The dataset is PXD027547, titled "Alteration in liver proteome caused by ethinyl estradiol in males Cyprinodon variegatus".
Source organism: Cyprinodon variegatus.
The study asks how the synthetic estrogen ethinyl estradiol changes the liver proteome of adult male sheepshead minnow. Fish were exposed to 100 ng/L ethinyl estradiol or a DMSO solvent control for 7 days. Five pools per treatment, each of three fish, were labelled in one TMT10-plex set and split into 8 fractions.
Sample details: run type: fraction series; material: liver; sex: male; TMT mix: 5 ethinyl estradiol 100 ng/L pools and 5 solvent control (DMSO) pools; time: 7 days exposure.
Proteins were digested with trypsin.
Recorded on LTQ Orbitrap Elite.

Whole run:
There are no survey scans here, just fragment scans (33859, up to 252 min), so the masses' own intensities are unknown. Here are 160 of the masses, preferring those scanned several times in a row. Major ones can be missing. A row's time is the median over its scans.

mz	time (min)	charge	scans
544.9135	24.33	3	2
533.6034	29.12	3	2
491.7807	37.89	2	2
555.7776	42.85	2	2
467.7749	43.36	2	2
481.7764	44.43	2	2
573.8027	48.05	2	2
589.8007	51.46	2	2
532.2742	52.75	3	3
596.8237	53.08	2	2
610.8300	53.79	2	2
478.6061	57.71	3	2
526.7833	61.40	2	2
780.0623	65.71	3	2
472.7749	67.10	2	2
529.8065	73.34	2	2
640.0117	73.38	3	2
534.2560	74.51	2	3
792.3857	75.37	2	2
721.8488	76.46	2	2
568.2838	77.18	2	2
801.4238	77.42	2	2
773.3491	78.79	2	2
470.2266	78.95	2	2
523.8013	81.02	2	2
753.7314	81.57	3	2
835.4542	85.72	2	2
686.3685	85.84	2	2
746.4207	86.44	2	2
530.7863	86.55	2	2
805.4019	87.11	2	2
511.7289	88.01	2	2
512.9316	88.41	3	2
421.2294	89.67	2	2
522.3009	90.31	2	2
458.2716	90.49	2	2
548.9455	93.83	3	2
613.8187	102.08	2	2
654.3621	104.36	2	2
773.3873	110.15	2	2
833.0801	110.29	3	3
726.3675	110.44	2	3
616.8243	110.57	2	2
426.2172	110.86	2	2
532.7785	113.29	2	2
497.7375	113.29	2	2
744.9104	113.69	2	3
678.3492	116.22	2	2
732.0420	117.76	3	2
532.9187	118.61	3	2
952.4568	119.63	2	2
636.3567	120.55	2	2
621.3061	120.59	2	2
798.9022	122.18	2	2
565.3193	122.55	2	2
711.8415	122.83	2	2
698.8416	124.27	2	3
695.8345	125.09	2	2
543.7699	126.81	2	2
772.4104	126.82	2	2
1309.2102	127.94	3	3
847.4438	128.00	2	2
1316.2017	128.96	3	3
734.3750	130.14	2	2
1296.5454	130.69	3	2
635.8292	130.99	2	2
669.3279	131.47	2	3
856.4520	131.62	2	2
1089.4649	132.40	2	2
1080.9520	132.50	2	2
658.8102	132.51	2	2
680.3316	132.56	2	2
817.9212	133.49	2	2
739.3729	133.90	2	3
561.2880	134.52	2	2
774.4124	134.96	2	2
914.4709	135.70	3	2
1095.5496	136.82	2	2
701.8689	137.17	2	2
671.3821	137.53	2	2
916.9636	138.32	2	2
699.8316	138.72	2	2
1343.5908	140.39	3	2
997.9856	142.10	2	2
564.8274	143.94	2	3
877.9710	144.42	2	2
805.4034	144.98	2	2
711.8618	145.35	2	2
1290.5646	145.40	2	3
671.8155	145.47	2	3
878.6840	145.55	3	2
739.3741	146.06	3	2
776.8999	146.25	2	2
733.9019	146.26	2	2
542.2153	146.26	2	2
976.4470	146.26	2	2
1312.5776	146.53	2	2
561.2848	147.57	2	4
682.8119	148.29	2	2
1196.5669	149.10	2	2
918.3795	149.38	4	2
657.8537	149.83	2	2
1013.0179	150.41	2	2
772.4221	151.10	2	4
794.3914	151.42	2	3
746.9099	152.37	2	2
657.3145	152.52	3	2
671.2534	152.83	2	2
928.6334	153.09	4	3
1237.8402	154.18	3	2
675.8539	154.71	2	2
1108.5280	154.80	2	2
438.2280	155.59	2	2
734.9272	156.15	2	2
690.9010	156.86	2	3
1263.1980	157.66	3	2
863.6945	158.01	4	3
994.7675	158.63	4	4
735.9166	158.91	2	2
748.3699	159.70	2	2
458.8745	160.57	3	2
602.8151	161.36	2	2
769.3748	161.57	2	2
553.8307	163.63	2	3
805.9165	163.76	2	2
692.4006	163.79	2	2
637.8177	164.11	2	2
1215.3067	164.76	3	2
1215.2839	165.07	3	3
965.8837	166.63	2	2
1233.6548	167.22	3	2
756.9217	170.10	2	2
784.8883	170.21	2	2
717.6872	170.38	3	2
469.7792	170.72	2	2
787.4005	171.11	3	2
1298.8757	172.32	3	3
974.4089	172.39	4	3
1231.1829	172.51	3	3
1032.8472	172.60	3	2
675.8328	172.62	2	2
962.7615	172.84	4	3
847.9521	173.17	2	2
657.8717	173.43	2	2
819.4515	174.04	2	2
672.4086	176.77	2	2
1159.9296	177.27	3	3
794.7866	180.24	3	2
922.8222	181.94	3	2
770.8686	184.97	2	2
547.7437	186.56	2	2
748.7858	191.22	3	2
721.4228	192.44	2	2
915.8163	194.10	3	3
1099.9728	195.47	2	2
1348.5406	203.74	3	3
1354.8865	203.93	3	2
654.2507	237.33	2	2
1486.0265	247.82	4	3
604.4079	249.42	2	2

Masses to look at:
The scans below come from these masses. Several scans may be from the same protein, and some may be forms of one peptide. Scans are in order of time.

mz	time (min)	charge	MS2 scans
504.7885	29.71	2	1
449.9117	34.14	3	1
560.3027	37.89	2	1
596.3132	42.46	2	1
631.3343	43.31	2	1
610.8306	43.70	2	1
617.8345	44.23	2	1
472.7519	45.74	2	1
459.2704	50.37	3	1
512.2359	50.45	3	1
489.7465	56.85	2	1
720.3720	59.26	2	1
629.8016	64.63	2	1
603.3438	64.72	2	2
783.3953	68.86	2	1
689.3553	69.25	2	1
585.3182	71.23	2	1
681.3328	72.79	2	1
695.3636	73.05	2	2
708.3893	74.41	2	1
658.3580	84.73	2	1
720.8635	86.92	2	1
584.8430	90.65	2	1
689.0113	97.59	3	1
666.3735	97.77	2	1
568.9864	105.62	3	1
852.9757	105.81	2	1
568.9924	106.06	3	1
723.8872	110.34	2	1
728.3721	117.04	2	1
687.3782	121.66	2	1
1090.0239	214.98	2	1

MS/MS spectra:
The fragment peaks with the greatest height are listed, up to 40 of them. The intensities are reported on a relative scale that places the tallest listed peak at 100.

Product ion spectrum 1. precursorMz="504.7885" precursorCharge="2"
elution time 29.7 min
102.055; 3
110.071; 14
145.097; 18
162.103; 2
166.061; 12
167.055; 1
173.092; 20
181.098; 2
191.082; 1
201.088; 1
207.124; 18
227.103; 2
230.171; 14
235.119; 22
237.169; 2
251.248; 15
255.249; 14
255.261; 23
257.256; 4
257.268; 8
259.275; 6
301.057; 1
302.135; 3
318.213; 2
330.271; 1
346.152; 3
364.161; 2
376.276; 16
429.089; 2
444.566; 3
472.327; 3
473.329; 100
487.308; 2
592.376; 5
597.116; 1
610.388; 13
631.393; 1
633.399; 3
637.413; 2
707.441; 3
Match: TAEPHPK(+229.16) (firm)
Explained peaks: 102.06 [imm E]; 110.07 [imm H]; 145.10 [a2]; 173.09 [b2]; 201.09 [int(AE)]; 207.12 [int(PH-CO)]; 227.10 [int(EP)]; 230.17 [whole tag]; 235.12 [int(PH)]; 302.14 [b3]; 346.15 [int(EPH-H2O)]; 364.16 [int(EPH)]; 376.28 [y1]; 473.33 [y2]; 592.38 [y3-H2O]; 610.39 [y3]; 707.44 [y4]

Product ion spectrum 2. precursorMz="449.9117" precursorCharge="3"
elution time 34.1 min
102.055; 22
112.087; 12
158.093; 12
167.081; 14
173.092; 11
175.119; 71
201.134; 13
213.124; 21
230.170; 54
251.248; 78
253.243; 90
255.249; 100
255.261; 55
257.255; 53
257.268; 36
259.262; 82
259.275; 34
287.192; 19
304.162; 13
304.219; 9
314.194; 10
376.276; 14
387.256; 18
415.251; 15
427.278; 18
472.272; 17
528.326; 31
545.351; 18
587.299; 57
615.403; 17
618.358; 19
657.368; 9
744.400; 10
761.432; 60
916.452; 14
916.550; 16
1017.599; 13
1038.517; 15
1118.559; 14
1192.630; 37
Match: (+229.16)-GQGDSETLRR (firm)
Explained peaks: 102.06 [imm E]; 112.09 [imm R-NH3]; 158.09 [y1-NH3]; 175.12 [y1]; 230.17 [whole tag]; 287.19 [b1]; 314.19 [y2-NH3]; 387.26 [a2]; 415.25 [b2]; 427.28 [y3-NH3]; 472.27 [b3]; 528.33 [y4-NH3]; 545.35 [y4]; 587.30 [b4]; 657.37 [y5-NH3]; 744.40 [y6-NH3]; 761.43 [y6]; 916.45 [y8-NH3]

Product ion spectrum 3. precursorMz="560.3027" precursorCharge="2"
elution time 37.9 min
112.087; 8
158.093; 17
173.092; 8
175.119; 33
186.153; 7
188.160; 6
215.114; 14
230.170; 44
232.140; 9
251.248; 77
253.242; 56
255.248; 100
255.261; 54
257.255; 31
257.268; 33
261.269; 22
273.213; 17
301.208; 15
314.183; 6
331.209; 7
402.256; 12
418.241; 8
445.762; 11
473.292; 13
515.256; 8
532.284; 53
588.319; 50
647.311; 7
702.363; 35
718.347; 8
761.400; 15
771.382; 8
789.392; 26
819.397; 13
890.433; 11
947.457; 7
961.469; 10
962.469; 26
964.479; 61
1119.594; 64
Match: (+229.16)-ATADNSVGR (firm)
Explained peaks: 112.09 [imm R-NH3]; 158.09 [y1-NH3]; 175.12 [y1]; 215.11 [y2-NH3]; 230.17 [whole tag]; 232.14 [y2]; 273.21 [a1]; 301.21 [b1]; 314.18 [y3-NH3]; 331.21 [y3]; 402.26 [b2]; 418.24 [y4]; 473.29 [b3]; 515.26 [y5-NH3]; 532.28 [y5]; 588.32 [b4]; 647.31 [y6]; 702.36 [b5]; 718.35 [y7]; 761.40 [a6]; 771.38 [b6-H2O]; 789.39 [b6]; 819.40 [y8]; 1119.59 [p]

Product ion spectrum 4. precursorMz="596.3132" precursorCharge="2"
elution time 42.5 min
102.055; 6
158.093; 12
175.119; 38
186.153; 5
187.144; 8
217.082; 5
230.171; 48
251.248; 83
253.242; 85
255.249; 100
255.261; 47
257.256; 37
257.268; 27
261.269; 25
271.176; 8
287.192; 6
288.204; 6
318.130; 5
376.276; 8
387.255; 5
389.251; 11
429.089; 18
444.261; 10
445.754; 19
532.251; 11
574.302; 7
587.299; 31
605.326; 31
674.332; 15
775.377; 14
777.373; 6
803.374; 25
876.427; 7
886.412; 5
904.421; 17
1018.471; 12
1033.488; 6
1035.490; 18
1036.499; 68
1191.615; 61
Against scan 2, the neutral mass is about 156.10 Da lighter. The peaks in common include scan 2's b1, b4 and y1. Shifted by that mass: that scan's y4 to 389.25 (y3 here), y6 to 605.33 (y5 here).
Match: (+229.16)-GQGDSETLR (firm)
Explained peaks: 102.06 [imm E]; 158.09 [y1-NH3]; 175.12 [y1]; 230.17 [whole tag]; 271.18 [y2-NH3]; 287.19 [b1]; 288.20 [y2]; 318.13 [int(SET)]; 387.26 [a2]; 389.25 [y3]; 587.30 [b4]; 605.33 [y5]; 674.33 [b5]; 775.38 [a6]; 777.37 [y7]; 803.37 [b6]; 876.43 [a7]; 886.41 [b7-H2O]; 904.42 [b7]; 1191.62 [p]

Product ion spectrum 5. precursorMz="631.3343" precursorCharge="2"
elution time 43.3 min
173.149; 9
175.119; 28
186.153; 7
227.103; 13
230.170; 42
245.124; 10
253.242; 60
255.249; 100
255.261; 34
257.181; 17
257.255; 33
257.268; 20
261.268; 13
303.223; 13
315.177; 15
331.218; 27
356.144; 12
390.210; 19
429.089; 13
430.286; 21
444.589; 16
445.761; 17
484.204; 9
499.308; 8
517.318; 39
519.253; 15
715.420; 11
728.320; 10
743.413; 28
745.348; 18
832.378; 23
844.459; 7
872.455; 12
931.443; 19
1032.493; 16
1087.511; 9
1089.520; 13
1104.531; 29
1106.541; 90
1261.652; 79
Match: (+229.16)-TVSPEEQSR (firm)
Explained peaks: 175.12 [y1]; 230.17 [whole tag]; 245.12 [y2-NH3]; 303.22 [a1]; 331.22 [b1]; 356.14 [int(PEE)]; 390.21 [y3]; 430.29 [b2]; 484.20 [int(PEEQ)]; 499.31 [b3-H2O]; 517.32 [b3]; 519.25 [y4]; 715.42 [a5]; 728.32 [y6-NH3]; 743.41 [b5]; 745.35 [y6]; 832.38 [y7]; 844.46 [a6]; 872.46 [b6]; 931.44 [y8]; 1261.65 [p]

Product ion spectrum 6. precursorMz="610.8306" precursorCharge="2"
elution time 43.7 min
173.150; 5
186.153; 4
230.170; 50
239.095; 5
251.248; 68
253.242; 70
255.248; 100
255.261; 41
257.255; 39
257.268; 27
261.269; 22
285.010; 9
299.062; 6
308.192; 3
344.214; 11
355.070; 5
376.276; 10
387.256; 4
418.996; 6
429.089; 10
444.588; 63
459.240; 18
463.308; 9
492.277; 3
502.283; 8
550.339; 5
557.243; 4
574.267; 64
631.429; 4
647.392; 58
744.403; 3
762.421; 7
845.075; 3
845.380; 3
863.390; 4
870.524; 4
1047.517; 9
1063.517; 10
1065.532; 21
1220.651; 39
Match: (+229.16)-NDDPSSK(+229.16) (firm)
Explained peaks: 230.17 [whole tag]; 344.21 [b1]; 376.28 [y1]; 459.24 [b2]; 463.31 [y2]; 550.34 [y3]; 557.24 [b3-NH3]; 574.27 [b3]; 647.39 [y4]; 744.40 [y5-H2O]; 762.42 [y5]; 845.38 [b6]; 1220.65 [p]

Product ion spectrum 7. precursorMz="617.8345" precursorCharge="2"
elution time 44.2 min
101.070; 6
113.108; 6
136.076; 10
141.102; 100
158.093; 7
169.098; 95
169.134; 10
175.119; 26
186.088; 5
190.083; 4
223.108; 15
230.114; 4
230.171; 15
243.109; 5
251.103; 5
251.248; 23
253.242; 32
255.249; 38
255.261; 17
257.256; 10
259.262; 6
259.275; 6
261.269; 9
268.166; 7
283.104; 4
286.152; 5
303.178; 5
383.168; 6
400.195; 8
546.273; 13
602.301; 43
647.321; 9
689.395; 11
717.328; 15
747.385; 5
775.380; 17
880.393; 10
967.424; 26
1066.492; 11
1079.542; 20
Match: (+229.16)-NSDTQIATR (good)
Explained peaks: 101.07 [imm Q]; 158.09 [y1-NH3]; 175.12 [y1]; 230.17 [whole tag]; 546.27 [b3]; 647.32 [b4]; 689.40 [y6]; 747.39 [a5]; 775.38 [b5]

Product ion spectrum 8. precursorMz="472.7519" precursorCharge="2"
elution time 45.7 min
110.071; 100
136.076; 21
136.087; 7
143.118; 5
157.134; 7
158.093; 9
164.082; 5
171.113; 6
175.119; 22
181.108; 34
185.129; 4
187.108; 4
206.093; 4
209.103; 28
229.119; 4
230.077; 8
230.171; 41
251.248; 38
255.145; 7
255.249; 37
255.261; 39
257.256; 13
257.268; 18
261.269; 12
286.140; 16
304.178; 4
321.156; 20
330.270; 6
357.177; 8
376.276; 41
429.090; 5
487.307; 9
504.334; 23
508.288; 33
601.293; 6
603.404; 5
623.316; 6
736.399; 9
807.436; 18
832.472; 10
Match: HAIDGLYR (firm)
Explained peaks: 110.07 [imm H]; 136.08 [imm Y]; 143.12 [int(GL-CO)]; 157.13 [int(AI-CO)]; 158.09 [y1-NH3]; 171.11 [int(GL)]; 175.12 [y1]; 181.11 [a2]; 185.13 [int(AI)]; 209.10 [b2]; 229.12 [int(ID)]; 286.14 [int(IDG)]; 304.18 [b3-H2O]; 321.16 [y2-NH3]; 357.18 [int(AIDG)]; 508.29 [y4]; 623.32 [y5]; 736.40 [y6]; 807.44 [y7]

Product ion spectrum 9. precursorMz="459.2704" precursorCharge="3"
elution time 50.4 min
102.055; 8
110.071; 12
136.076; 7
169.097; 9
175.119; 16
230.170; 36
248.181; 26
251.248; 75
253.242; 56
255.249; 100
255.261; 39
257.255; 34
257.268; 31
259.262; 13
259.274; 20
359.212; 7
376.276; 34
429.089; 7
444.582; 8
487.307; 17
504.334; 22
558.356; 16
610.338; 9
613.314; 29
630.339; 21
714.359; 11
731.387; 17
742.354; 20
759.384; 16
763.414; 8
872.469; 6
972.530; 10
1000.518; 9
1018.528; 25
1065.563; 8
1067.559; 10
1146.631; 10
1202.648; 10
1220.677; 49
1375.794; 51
Match: (+229.16)-ERDELQK(+229.16) (good)
Explained peaks: 102.06 [imm E]; 230.17 [whole tag]; 359.21 [b1]; 376.28 [y1]; 487.31 [y2-NH3]; 504.33 [y2]; 613.31 [b3-NH3]; 630.34 [b3]; 731.39 [a4]; 742.35 [b4-NH3]; 759.38 [b4]; 872.47 [b5]; 972.53 [a6]; 1000.52 [b6]; 1375.79 [p]

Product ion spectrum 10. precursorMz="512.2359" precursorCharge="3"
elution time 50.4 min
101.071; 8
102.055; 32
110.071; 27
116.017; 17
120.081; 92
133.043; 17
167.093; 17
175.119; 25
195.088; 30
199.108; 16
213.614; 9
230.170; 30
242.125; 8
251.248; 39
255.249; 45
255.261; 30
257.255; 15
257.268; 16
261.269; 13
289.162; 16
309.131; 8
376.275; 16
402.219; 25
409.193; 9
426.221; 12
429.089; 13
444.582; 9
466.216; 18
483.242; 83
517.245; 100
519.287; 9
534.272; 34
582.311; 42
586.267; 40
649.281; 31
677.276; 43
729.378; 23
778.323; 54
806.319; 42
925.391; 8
Match: (+229.16)-GDDC(+57.02)EFVGHNR (firm)
Explained peaks: 102.06 [imm E]; 110.07 [imm H]; 120.08 [imm F]; 133.04 [imm C(cam)]; 167.09 [int(GH-CO)]; 175.12 [y1]; 195.09 [int(GH)]; 213.61 [y3++]; 230.17 [whole tag]; 242.13 [y4++]; 289.16 [y2]; 309.13 [int(GHN)]; 402.22 [b2]; 409.19 [y3-NH3]; 426.22 [y3]; 466.22 [y4-NH3]; 483.24 [y4]; 517.25 [b3]; 582.31 [y5]; 649.28 [a4]; 677.28 [b4]; 729.38 [y6]; 778.32 [a5]; 806.32 [b5]

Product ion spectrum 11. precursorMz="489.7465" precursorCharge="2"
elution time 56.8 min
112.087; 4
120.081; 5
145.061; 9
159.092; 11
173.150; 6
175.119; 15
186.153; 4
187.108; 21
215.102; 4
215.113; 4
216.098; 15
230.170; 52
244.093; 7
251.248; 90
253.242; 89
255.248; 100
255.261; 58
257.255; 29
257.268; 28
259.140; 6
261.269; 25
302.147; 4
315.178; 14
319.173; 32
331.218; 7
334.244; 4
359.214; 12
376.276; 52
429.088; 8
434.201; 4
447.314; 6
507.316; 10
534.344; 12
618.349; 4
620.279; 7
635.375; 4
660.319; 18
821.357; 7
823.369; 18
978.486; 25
Match: unassigned

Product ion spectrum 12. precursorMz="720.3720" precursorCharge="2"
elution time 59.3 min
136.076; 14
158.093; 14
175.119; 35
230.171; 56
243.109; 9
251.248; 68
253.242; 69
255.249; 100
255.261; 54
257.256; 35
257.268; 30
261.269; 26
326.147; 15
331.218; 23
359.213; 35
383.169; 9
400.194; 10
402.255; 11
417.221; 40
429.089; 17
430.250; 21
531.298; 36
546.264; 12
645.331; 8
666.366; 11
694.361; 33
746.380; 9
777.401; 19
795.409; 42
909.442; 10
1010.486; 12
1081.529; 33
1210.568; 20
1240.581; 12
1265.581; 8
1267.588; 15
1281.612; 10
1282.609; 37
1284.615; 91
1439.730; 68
Match: (+229.16)-EATYTVEGGQR (firm)
Explained peaks: 136.08 [imm Y]; 158.09 [y1-NH3]; 175.12 [y1]; 230.17 [whole tag]; 243.11 [int(GGQ)]; 331.22 [a1]; 359.21 [b1]; 400.19 [y4-NH3]; 402.26 [a2]; 417.22 [y4]; 430.25 [b2]; 531.30 [b3]; 546.26 [y5]; 645.33 [y6]; 666.37 [a4]; 694.36 [b4]; 746.38 [y7]; 777.40 [b5-H2O]; 795.41 [b5]; 909.44 [y8]; 1010.49 [y9]; 1081.53 [y10]; 1439.73 [p]

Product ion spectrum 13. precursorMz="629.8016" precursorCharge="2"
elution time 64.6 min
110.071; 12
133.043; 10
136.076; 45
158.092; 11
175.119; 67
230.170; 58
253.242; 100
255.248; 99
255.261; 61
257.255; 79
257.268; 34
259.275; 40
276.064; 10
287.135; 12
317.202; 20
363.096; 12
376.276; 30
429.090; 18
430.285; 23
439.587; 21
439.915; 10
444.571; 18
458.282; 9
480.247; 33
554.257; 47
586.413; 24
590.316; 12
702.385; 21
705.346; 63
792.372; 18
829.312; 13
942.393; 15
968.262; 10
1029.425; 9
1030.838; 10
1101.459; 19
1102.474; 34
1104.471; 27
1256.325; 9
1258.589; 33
Match: (+229.16)-SIC(+57.02)DSYER (firm)
Explained peaks: 133.04 [imm C(cam)]; 136.08 [imm Y]; 158.09 [y1-NH3]; 175.12 [y1]; 230.17 [whole tag]; 287.14 [y2-NH3]; 317.20 [b1]; 363.10 [int(C(+57.02)DS)]; 430.29 [b2]; 554.26 [y4]; 590.32 [b3]; 705.35 [b4]; 792.37 [b5]; 829.31 [y6]; 942.39 [y7]; 1258.59 [p]

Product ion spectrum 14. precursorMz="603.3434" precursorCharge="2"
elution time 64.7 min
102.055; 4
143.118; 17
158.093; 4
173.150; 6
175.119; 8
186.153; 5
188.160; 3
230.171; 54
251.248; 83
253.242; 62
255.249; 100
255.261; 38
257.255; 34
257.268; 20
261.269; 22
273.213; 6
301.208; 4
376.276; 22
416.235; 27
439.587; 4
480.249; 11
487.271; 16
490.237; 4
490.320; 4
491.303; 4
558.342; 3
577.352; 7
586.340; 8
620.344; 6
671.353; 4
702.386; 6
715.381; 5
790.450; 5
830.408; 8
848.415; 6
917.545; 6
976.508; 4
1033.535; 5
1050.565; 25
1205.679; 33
Match: (+229.16)-ADAVEDK(+229.16) (good)
Explained peaks: 102.06 [imm E]; 230.17 [whole tag]; 273.21 [a1]; 301.21 [b1]; 376.28 [y1]; 416.24 [b2]; 487.27 [b3]; 491.30 [y2]; 558.34 [a4]; 586.34 [b4]; 620.34 [y3]; 702.39 [y4-NH3]; 715.38 [b5]; 790.45 [y5]; 830.41 [b6]; 1205.68 [p]

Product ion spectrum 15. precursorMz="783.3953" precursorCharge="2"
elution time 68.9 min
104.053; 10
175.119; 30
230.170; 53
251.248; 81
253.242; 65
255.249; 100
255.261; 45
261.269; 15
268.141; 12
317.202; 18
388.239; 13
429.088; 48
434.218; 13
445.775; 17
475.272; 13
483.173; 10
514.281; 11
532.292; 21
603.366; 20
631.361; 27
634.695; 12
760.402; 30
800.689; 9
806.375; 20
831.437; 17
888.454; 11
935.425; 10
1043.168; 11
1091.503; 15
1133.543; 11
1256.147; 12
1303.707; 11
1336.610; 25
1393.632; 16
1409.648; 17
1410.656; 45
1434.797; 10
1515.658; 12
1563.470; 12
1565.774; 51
Match: (+229.16)-SASGVEATAEMQR (firm)
Explained peaks: 104.05 [imm M]; 175.12 [y1]; 230.17 [whole tag]; 317.20 [b1]; 388.24 [b2]; 434.22 [y3]; 475.27 [b3]; 514.28 [b4-H2O]; 532.29 [b4]; 603.37 [a5]; 631.36 [b5]; 760.40 [b6]; 806.38 [y7]; 831.44 [b7]; 935.43 [y8]; 1565.77 [p]

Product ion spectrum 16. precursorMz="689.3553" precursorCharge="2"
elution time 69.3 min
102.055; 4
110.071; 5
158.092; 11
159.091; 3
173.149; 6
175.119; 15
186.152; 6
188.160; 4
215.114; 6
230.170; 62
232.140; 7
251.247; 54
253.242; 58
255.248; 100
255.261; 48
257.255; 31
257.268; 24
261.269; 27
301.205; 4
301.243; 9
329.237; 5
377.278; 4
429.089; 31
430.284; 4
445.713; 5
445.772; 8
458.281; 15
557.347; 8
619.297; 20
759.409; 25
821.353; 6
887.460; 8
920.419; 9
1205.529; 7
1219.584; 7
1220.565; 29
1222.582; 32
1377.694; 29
Match: (+229.16)-VEVSDQC(+57.02)VGR (firm)
Explained peaks: 102.06 [imm E]; 158.09 [y1-NH3]; 175.12 [y1]; 215.11 [y2-NH3]; 230.17 [whole tag]; 232.14 [y2]; 301.24 [a1]; 329.24 [b1]; 430.28 [a2]; 458.28 [b2]; 557.35 [b3]; 619.30 [y5]; 759.41 [b5]; 821.35 [y7]; 887.46 [b6]; 920.42 [y8]; 1377.69 [p]

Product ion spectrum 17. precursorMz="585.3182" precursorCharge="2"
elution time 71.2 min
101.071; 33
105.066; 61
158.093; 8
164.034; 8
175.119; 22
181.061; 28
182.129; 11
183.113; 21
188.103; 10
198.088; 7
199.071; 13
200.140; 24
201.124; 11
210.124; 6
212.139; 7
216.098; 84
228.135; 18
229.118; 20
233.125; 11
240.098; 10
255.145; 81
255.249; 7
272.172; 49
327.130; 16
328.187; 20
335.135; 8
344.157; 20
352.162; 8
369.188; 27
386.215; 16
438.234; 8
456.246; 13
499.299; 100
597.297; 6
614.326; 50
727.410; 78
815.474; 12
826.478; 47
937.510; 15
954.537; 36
Match: SQQVLDINPR (firm)
Explained peaks: 101.07 [imm Q]; 158.09 [y1-NH3]; 175.12 [y1]; 188.10 [a2]; 198.09 [b2-H2O]; 199.07 [b2-NH3]; 200.14 [int(QV-CO)]; 201.12 [int(LD-CO)]; 216.10 [b2]; 228.14 [int(QV)]; 229.12 [int(LD)]; 255.15 [y2-NH3]; 272.17 [y2]; 327.13 [b3-NH3]; 328.19 [int(VLD)]; 344.16 [b3]; 369.19 [y3-NH3]; 386.22 [y3]; 456.25 [int(QVLD)]; 499.30 [y4]; 597.30 [y5-NH3]; 614.33 [y5]; 727.41 [y6]; 826.48 [y7]; 937.51 [y8-NH3]; 954.54 [y8]

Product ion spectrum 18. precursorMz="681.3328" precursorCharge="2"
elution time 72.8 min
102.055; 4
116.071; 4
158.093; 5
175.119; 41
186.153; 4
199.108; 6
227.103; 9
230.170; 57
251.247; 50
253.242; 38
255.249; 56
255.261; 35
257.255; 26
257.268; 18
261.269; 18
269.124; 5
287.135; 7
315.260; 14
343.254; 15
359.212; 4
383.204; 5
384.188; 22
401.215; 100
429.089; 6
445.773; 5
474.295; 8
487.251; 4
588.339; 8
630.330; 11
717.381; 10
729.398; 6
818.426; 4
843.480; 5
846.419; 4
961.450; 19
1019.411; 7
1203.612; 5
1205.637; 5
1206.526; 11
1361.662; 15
Match: (+229.16)-IMNEEDPER (firm)
Explained peaks: 102.06 [imm E]; 158.09 [y1-NH3]; 175.12 [y1]; 230.17 [whole tag]; 287.14 [y2-NH3]; 315.26 [a1]; 343.25 [b1]; 383.20 [y3-H2O]; 384.19 [y3-NH3]; 401.22 [y3]; 474.30 [b2]; 588.34 [b3]; 717.38 [b4]; 818.43 [a5]; 846.42 [b5]; 961.45 [b6]; 1019.41 [y8]; 1361.66 [p]

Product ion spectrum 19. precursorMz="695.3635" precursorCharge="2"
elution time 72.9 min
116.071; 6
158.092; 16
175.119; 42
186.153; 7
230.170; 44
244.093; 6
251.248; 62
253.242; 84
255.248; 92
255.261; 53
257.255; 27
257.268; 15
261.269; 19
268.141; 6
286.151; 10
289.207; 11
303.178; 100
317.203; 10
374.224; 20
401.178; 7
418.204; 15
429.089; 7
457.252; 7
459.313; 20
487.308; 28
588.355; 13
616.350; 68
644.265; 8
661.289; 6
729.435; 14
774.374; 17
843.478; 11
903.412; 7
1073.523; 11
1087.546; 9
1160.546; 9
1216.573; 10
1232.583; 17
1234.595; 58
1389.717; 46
Match: (+229.16)-SGIEINEDGAR (firm)
Explained peaks: 158.09 [y1-NH3]; 175.12 [y1]; 230.17 [whole tag]; 244.09 [int(NE)]; 286.15 [y3-NH3]; 289.21 [a1]; 303.18 [y3]; 317.20 [b1]; 374.22 [b2]; 401.18 [y4-NH3]; 418.20 [y4]; 459.31 [a3]; 487.31 [b3]; 588.36 [a4]; 616.35 [b4]; 644.27 [y6-NH3]; 661.29 [y6]; 729.44 [b5]; 774.37 [y7]; 843.48 [b6]; 903.41 [y8]; 1073.52 [y10]; 1087.55 [b8]; 1389.72 [p]

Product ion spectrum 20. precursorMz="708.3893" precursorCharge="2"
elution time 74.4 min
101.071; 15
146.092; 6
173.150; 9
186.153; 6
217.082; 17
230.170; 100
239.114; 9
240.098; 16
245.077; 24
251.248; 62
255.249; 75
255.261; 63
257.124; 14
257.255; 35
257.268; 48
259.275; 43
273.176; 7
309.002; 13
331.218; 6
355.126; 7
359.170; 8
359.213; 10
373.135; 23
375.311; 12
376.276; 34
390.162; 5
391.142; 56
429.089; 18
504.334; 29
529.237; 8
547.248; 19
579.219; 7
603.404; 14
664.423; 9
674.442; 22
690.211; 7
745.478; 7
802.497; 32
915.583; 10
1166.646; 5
Match: DEQQIGAAVQK(+229.16) (firm)
Explained peaks: 101.07 [imm Q]; 217.08 [a2]; 230.17 [whole tag]; 245.08 [b2]; 355.13 [b3-H2O]; 373.14 [b3]; 376.28 [y1]; 504.33 [y2]; 603.40 [y3]; 674.44 [y4]; 745.48 [y5]; 802.50 [y6]; 915.58 [y7]

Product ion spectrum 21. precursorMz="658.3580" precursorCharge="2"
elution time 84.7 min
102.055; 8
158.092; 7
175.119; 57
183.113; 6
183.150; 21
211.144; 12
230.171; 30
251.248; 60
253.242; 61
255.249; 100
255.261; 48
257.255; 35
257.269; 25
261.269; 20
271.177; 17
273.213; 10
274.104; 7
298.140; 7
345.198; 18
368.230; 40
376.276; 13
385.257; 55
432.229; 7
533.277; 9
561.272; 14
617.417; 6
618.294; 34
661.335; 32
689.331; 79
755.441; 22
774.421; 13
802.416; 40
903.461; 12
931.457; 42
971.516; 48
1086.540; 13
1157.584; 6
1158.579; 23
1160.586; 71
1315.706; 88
Match: (+229.16)-DSEGALEPLR (firm)
Explained peaks: 102.06 [imm E]; 158.09 [y1-NH3]; 175.12 [y1]; 183.15 [int(PL-CO)]; 211.14 [int(PL)]; 230.17 [whole tag]; 271.18 [y2-NH3]; 274.10 [int(SEG)]; 345.20 [b1]; 368.23 [y3-NH3]; 385.26 [y3]; 432.23 [b2]; 533.28 [a3]; 561.27 [b3]; 618.29 [b4]; 661.34 [a5]; 689.33 [b5]; 755.44 [y7]; 774.42 [a6]; 802.42 [b6]; 903.46 [a7]; 931.46 [b7]; 971.52 [y9]; 1315.71 [p]

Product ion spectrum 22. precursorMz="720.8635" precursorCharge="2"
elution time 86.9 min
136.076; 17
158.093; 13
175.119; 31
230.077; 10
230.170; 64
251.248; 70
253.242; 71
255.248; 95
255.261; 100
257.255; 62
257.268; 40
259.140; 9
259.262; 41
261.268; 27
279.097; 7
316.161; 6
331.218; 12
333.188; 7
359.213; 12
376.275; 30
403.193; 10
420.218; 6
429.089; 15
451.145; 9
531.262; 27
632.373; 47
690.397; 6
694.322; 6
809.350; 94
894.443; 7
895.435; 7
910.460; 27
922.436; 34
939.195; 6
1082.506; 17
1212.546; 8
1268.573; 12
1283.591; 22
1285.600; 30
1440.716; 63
Match: (+229.16)-EGDYDLVSGTR (firm)
Explained peaks: 136.08 [imm Y]; 158.09 [y1-NH3]; 175.12 [y1]; 230.17 [whole tag]; 259.14 [y2-NH3]; 316.16 [y3-NH3]; 331.22 [a1]; 333.19 [y3]; 359.21 [b1]; 403.19 [y4-NH3]; 420.22 [y4]; 451.15 [int(GDYD)]; 531.26 [b3]; 632.37 [y6]; 694.32 [b4]; 809.35 [b5]; 894.44 [a6]; 910.46 [y8]; 922.44 [b6]; 1082.51 [y10]; 1440.72 [p]

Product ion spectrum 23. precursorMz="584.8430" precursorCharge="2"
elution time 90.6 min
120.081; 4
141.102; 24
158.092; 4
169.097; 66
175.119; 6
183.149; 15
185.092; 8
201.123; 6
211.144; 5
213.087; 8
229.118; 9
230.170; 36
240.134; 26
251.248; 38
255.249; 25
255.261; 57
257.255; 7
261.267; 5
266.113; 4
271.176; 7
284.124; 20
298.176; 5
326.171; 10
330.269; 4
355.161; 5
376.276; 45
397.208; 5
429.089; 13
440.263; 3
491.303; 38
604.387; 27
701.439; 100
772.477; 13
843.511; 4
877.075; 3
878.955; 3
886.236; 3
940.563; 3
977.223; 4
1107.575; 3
Match: IDPAAPLDK(+229.16) (firm)
Explained peaks: 201.12 [a2]; 229.12 [b2]; 230.17 [whole tag]; 240.13 [int(PAA)]; 284.12 [int(DPA)]; 298.18 [a3]; 326.17 [b3]; 355.16 [int(DPAA)]; 376.28 [y1]; 397.21 [b4]; 491.30 [y2]; 604.39 [y3]; 701.44 [y4]; 772.48 [y5]; 843.51 [y6]; 940.56 [y7]

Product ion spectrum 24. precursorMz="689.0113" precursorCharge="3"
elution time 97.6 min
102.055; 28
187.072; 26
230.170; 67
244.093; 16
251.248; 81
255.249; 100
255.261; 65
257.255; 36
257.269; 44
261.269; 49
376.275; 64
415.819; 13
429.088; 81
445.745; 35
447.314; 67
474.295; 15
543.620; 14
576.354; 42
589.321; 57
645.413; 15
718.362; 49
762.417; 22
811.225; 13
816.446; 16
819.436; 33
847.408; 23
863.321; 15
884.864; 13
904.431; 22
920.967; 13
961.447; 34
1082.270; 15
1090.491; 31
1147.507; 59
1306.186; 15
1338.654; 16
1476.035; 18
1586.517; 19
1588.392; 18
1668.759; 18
Match: (+229.16)-MLDEEGGEGVGGEEAK(+229.16) (firm)
Explained peaks: 102.06 [imm E]; 230.17 [whole tag]; 244.09 [int(EGG)]; 376.28 [y1]; 447.31 [y2]; 474.30 [b2]; 576.35 [y3]; 589.32 [b3]; 718.36 [b4]; 762.42 [y5]; 819.44 [y6]; 847.41 [b5]; 904.43 [b6]; 961.45 [b7]; 1090.49 [b8]; 1147.51 [b9]

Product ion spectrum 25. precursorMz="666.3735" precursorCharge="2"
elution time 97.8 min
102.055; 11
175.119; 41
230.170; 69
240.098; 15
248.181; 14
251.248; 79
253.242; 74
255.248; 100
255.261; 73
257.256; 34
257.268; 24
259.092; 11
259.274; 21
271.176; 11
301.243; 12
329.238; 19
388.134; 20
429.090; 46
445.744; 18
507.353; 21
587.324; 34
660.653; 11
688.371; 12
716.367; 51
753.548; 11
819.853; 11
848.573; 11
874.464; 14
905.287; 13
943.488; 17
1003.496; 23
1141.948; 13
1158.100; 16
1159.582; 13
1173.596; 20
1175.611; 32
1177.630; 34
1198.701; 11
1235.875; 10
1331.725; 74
Match: (+229.16)-VEEEINTLR (firm)
Explained peaks: 102.06 [imm E]; 175.12 [y1]; 230.17 [whole tag]; 271.18 [y2-NH3]; 301.24 [a1]; 329.24 [b1]; 587.32 [b3]; 688.37 [a4]; 716.37 [b4]; 874.46 [y7]; 943.49 [b6]; 1003.50 [y8]

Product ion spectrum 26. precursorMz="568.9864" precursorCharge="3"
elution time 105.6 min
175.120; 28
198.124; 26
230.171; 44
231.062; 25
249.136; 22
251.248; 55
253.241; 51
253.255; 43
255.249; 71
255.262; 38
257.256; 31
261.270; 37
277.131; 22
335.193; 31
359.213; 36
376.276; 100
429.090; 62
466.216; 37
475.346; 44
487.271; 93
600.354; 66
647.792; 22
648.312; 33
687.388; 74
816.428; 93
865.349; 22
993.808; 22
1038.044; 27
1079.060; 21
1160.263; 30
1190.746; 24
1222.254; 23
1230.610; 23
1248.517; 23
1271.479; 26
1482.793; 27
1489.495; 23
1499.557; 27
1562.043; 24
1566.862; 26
Match: (+229.16)-EQISEIDDAVK(+229.16) (firm)
Explained peaks: 230.17 [whole tag]; 359.21 [b1]; 376.28 [y1]; 475.35 [y2]; 487.27 [b2]; 600.35 [b3]; 687.39 [b4]; 816.43 [b5]; 1230.61 [b9]

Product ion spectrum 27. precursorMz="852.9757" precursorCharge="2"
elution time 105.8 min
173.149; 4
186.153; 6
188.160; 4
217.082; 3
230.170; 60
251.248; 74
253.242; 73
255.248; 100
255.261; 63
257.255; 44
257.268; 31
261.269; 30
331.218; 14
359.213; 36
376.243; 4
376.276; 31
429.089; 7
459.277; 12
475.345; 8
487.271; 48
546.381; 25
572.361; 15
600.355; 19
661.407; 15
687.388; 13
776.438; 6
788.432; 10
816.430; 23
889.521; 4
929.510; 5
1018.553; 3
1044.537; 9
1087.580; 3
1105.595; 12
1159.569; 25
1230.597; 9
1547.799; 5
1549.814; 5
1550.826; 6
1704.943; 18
The same neutral mass as scan 26, in a different charge state and at about the same time. The peaks in common include scan 26's b1, b2, b3, b4, b5, b9, y1 and y2.
Match: (+229.16)-EQISEIDDAVK(+229.16) (firm)
Explained peaks: 230.17 [whole tag]; 331.22 [a1]; 359.21 [b1]; 376.28 [y1]; 459.28 [a2]; 475.35 [y2]; 487.27 [b2]; 546.38 [y3]; 572.36 [a3]; 600.36 [b3]; 661.41 [y4]; 687.39 [b4]; 776.44 [y5]; 788.43 [a5]; 816.43 [b5]; 889.52 [y6]; 929.51 [b6]; 1018.55 [y7]; 1044.54 [b7]; 1087.58 [y8-H2O]; 1105.60 [y8]; 1159.57 [b8]; 1230.60 [b9]; 1704.94 [p]

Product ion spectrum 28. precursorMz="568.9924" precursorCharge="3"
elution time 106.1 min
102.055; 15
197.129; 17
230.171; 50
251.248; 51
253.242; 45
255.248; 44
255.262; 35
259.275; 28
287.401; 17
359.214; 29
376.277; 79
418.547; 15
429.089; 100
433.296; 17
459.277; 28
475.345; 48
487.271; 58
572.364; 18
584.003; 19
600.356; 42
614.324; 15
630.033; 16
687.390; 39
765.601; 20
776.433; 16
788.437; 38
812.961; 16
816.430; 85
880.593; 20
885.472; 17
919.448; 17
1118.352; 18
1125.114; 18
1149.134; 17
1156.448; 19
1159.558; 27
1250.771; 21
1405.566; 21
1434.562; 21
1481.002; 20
The same precursor as scan 26 and at about the same time. Shared peaks include scan 26's b1, b2, b3, b4, b5, y1 and y2.
Match: (+229.16)-EQISEIDDAVK(+229.16) (good)
Explained peaks: 102.06 [imm E]; 230.17 [whole tag]; 359.21 [b1]; 376.28 [y1]; 459.28 [a2]; 475.35 [y2]; 487.27 [b2]; 572.36 [a3]; 600.36 [b3]; 687.39 [b4]; 776.43 [y5]; 788.44 [a5]; 816.43 [b5]; 1159.56 [b8]

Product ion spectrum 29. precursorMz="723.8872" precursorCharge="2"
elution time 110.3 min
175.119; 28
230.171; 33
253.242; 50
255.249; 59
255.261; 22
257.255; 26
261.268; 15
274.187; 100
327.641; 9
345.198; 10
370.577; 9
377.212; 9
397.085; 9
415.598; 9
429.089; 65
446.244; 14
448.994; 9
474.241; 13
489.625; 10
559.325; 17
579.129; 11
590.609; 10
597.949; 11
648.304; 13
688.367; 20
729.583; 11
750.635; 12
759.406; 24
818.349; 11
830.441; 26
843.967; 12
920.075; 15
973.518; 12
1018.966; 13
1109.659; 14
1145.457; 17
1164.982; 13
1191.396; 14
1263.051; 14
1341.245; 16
Match: (+229.16)-DELTAAVEDVR (firm)
Explained peaks: 175.12 [y1]; 230.17 [whole tag]; 274.19 [y2]; 345.20 [b1]; 446.24 [a2]; 474.24 [b2]; 559.33 [a3]; 688.37 [b4]; 759.41 [b5]; 830.44 [b6]; 973.52 [y9]

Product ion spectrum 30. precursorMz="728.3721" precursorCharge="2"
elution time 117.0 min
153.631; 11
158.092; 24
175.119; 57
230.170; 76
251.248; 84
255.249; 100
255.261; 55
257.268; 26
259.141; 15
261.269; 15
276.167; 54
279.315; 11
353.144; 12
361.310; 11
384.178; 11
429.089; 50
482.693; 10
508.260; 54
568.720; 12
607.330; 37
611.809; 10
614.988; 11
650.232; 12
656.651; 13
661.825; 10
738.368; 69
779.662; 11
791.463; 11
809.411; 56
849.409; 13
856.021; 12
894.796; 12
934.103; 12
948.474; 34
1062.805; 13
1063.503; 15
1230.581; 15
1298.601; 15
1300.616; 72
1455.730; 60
Match: (+229.16)-YDVMALEETR (firm)
Explained peaks: 158.09 [y1-NH3]; 175.12 [y1]; 230.17 [whole tag]; 259.14 [y2-NH3]; 276.17 [y2]; 508.26 [b2]; 607.33 [b3]; 738.37 [b4]; 809.41 [b5]; 849.41 [y7]; 948.47 [y8]; 1063.50 [y9]; 1455.73 [p]

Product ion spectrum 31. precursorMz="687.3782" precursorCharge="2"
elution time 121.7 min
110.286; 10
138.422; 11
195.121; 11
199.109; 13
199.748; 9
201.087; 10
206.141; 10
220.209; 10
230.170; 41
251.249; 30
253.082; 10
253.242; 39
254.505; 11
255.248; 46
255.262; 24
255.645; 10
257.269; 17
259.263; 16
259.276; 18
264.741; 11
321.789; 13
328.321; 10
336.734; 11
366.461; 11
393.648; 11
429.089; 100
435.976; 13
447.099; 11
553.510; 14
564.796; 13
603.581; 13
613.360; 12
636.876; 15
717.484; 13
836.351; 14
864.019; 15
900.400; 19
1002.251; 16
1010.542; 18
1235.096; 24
Match: not identified

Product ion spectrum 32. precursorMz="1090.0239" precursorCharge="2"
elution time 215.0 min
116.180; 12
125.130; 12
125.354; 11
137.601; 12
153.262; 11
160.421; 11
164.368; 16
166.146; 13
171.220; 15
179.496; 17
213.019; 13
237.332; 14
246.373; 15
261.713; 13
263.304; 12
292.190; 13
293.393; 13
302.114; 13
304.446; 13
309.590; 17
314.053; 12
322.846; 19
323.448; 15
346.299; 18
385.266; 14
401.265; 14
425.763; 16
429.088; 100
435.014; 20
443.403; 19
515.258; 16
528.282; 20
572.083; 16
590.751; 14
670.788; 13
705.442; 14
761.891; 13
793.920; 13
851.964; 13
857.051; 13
Match: not identified

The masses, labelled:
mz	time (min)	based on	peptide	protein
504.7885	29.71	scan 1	TAEPHPK(+229.16)	Hydroxysteroid dehydrogenase-like protein 2 (A0A3Q2CZ52)
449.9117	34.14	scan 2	(+229.16)-GQGDSETLRR	Alpha-mannosidase (A0A3Q2E2J6)
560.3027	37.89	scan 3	(+229.16)-ATADNSVGR	EIF3F
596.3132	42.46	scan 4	(+229.16)-GQGDSETLR	Alpha-mannosidase (A0A3Q2E2J6)
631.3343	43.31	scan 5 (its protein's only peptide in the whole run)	(+229.16)-TVSPEEQSR	Zgc:85932 (A0A3Q2EF94) (rests on one peptide)
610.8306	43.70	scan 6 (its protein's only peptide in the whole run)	(+229.16)-NDDPSSK(+229.16)	Ras-related protein Rab-35 (A0A3Q2E3T5) (rests on one peptide)
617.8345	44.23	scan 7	(+229.16)-NSDTQIATR	Serpin domain-containing protein (A0A3Q2DCA6)
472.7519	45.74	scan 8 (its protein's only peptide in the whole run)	HAIDGLYR	Mitochondrial dicarboxylate carrier (A0A3Q2D7N2) (rests on one peptide)
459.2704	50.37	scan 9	(+229.16)-ERDELQK(+229.16)	C-type lectin domain family 4 member A-like (A0A3Q2GC08)
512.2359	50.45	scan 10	(+229.16)-GDDC(+57.02)EFVGHNR	Elongation factor Tu (A0A3Q2GD18)
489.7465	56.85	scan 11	unknown	-
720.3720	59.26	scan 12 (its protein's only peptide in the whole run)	(+229.16)-EATYTVEGGQR	Prohibitin (A0A3Q2CXV3) (rests on one peptide)
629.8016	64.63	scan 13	(+229.16)-SIC(+57.02)DSYER	EIF3F
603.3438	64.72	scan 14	(+229.16)-ADAVEDK(+229.16)	Elongation factor Tu (A0A3Q2GD18)
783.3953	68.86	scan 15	(+229.16)-SASGVEATAEMQR	C-type lectin domain family 4 member A-like (A0A3Q2GC08)
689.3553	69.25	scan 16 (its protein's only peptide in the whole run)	(+229.16)-VEVSDQC(+57.02)VGR	KANK1 (rests on one peptide)
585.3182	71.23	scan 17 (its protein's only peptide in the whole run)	SQQVLDINPR	Glutathione S-transferase rho (A0A3Q2E7S7) (rests on one peptide)
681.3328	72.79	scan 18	(+229.16)-IMNEEDPER	PAT complex subunit CCDC47 (A0A3Q2CV64)
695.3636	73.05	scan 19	(+229.16)-SGIEINEDGAR	Serpin domain-containing protein (A0A3Q2DCA6)
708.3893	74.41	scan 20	DEQQIGAAVQK(+229.16)	Hydroxysteroid dehydrogenase-like protein 2 (A0A3Q2CZ52)
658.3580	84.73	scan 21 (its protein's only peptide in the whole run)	(+229.16)-DSEGALEPLR	S-adenosylmethionine synthase (A0A3Q2DDT7) (rests on one peptide)
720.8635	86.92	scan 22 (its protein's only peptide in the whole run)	(+229.16)-EGDYDLVSGTR	Dolichol-phosphate mannosyltransferase subunit 1 (A0A3Q2E0M9) (rests on one peptide)
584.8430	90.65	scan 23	IDPAAPLDK(+229.16)	Alcohol dehydrogenase 1 (A0A3Q2D7Y6)
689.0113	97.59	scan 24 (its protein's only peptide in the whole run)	(+229.16)-MLDEEGGEGVGGEEAK(+229.16)	Eukaryotic translation initiation factor 2 subunit 2 (A0A3Q2C880) (rests on one peptide)
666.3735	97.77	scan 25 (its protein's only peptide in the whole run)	(+229.16)-VEEEINTLR	Tpd52 like 2b (A0A3Q2EH74) (rests on one peptide)
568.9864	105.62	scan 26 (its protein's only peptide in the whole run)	(+229.16)-EQISEIDDAVK(+229.16)	Activated RNA polymerase II transcriptional coactivator p15 (A0A3Q2GQN5) (rests on one peptide)
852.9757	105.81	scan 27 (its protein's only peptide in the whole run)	(+229.16)-EQISEIDDAVK(+229.16)	Activated RNA polymerase II transcriptional coactivator p15 (A0A3Q2GQN5) (rests on one peptide)
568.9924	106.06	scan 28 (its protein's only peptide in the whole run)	(+229.16)-EQISEIDDAVK(+229.16)	Activated RNA polymerase II transcriptional coactivator p15 (A0A3Q2GQN5) (rests on one peptide)
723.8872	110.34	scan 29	(+229.16)-DELTAAVEDVR	Catenin alpha-1 (A0A3Q2E4V1)
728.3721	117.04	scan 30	(+229.16)-YDVMALEETR	Alcohol dehydrogenase 1 (A0A3Q2D7Y6)
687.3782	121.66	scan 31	unknown	-
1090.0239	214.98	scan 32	unknown	-

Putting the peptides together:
- Scans 1 and 20: 2 peptides of Hydroxysteroid dehydrogenase-like protein 2 (A0A3Q2CZ52). These scans cover residues 43-49 and 77-87 of its 417 residues.
- Scans 2 and 4: 2 peptides of Alpha-mannosidase (A0A3Q2E2J6). These scans cover residues 368-377 of its 944 residues.
- Scans 3 and 13: 2 peptides of Eukaryotic translation initiation factor 3 subunit F (EIF3F, A0A3Q2CT73). These scans cover residues 17-24 and 214-222 of its 273 residues.
- Scans 7 and 19: 2 peptides of Serpin domain-containing protein (A0A3Q2DCA6). These scans cover residues 169-177 and 389-399 of its 478 residues.
- Scans 9 and 15: 2 peptides of C-type lectin domain family 4 member A-like (A0A3Q2GC08). These scans cover residues 81-93 and 115-121 of its 311 residues.
- Scans 10 and 14: 2 peptides of Elongation factor Tu (A0A3Q2GD18). These scans cover residues 178-184 and 282-292 of its 446 residues.
- Scans 23 and 30: 2 peptides of Alcohol dehydrogenase 1 (A0A3Q2D7Y6). These scans cover residues 122-131 and 162-170 of its 378 residues.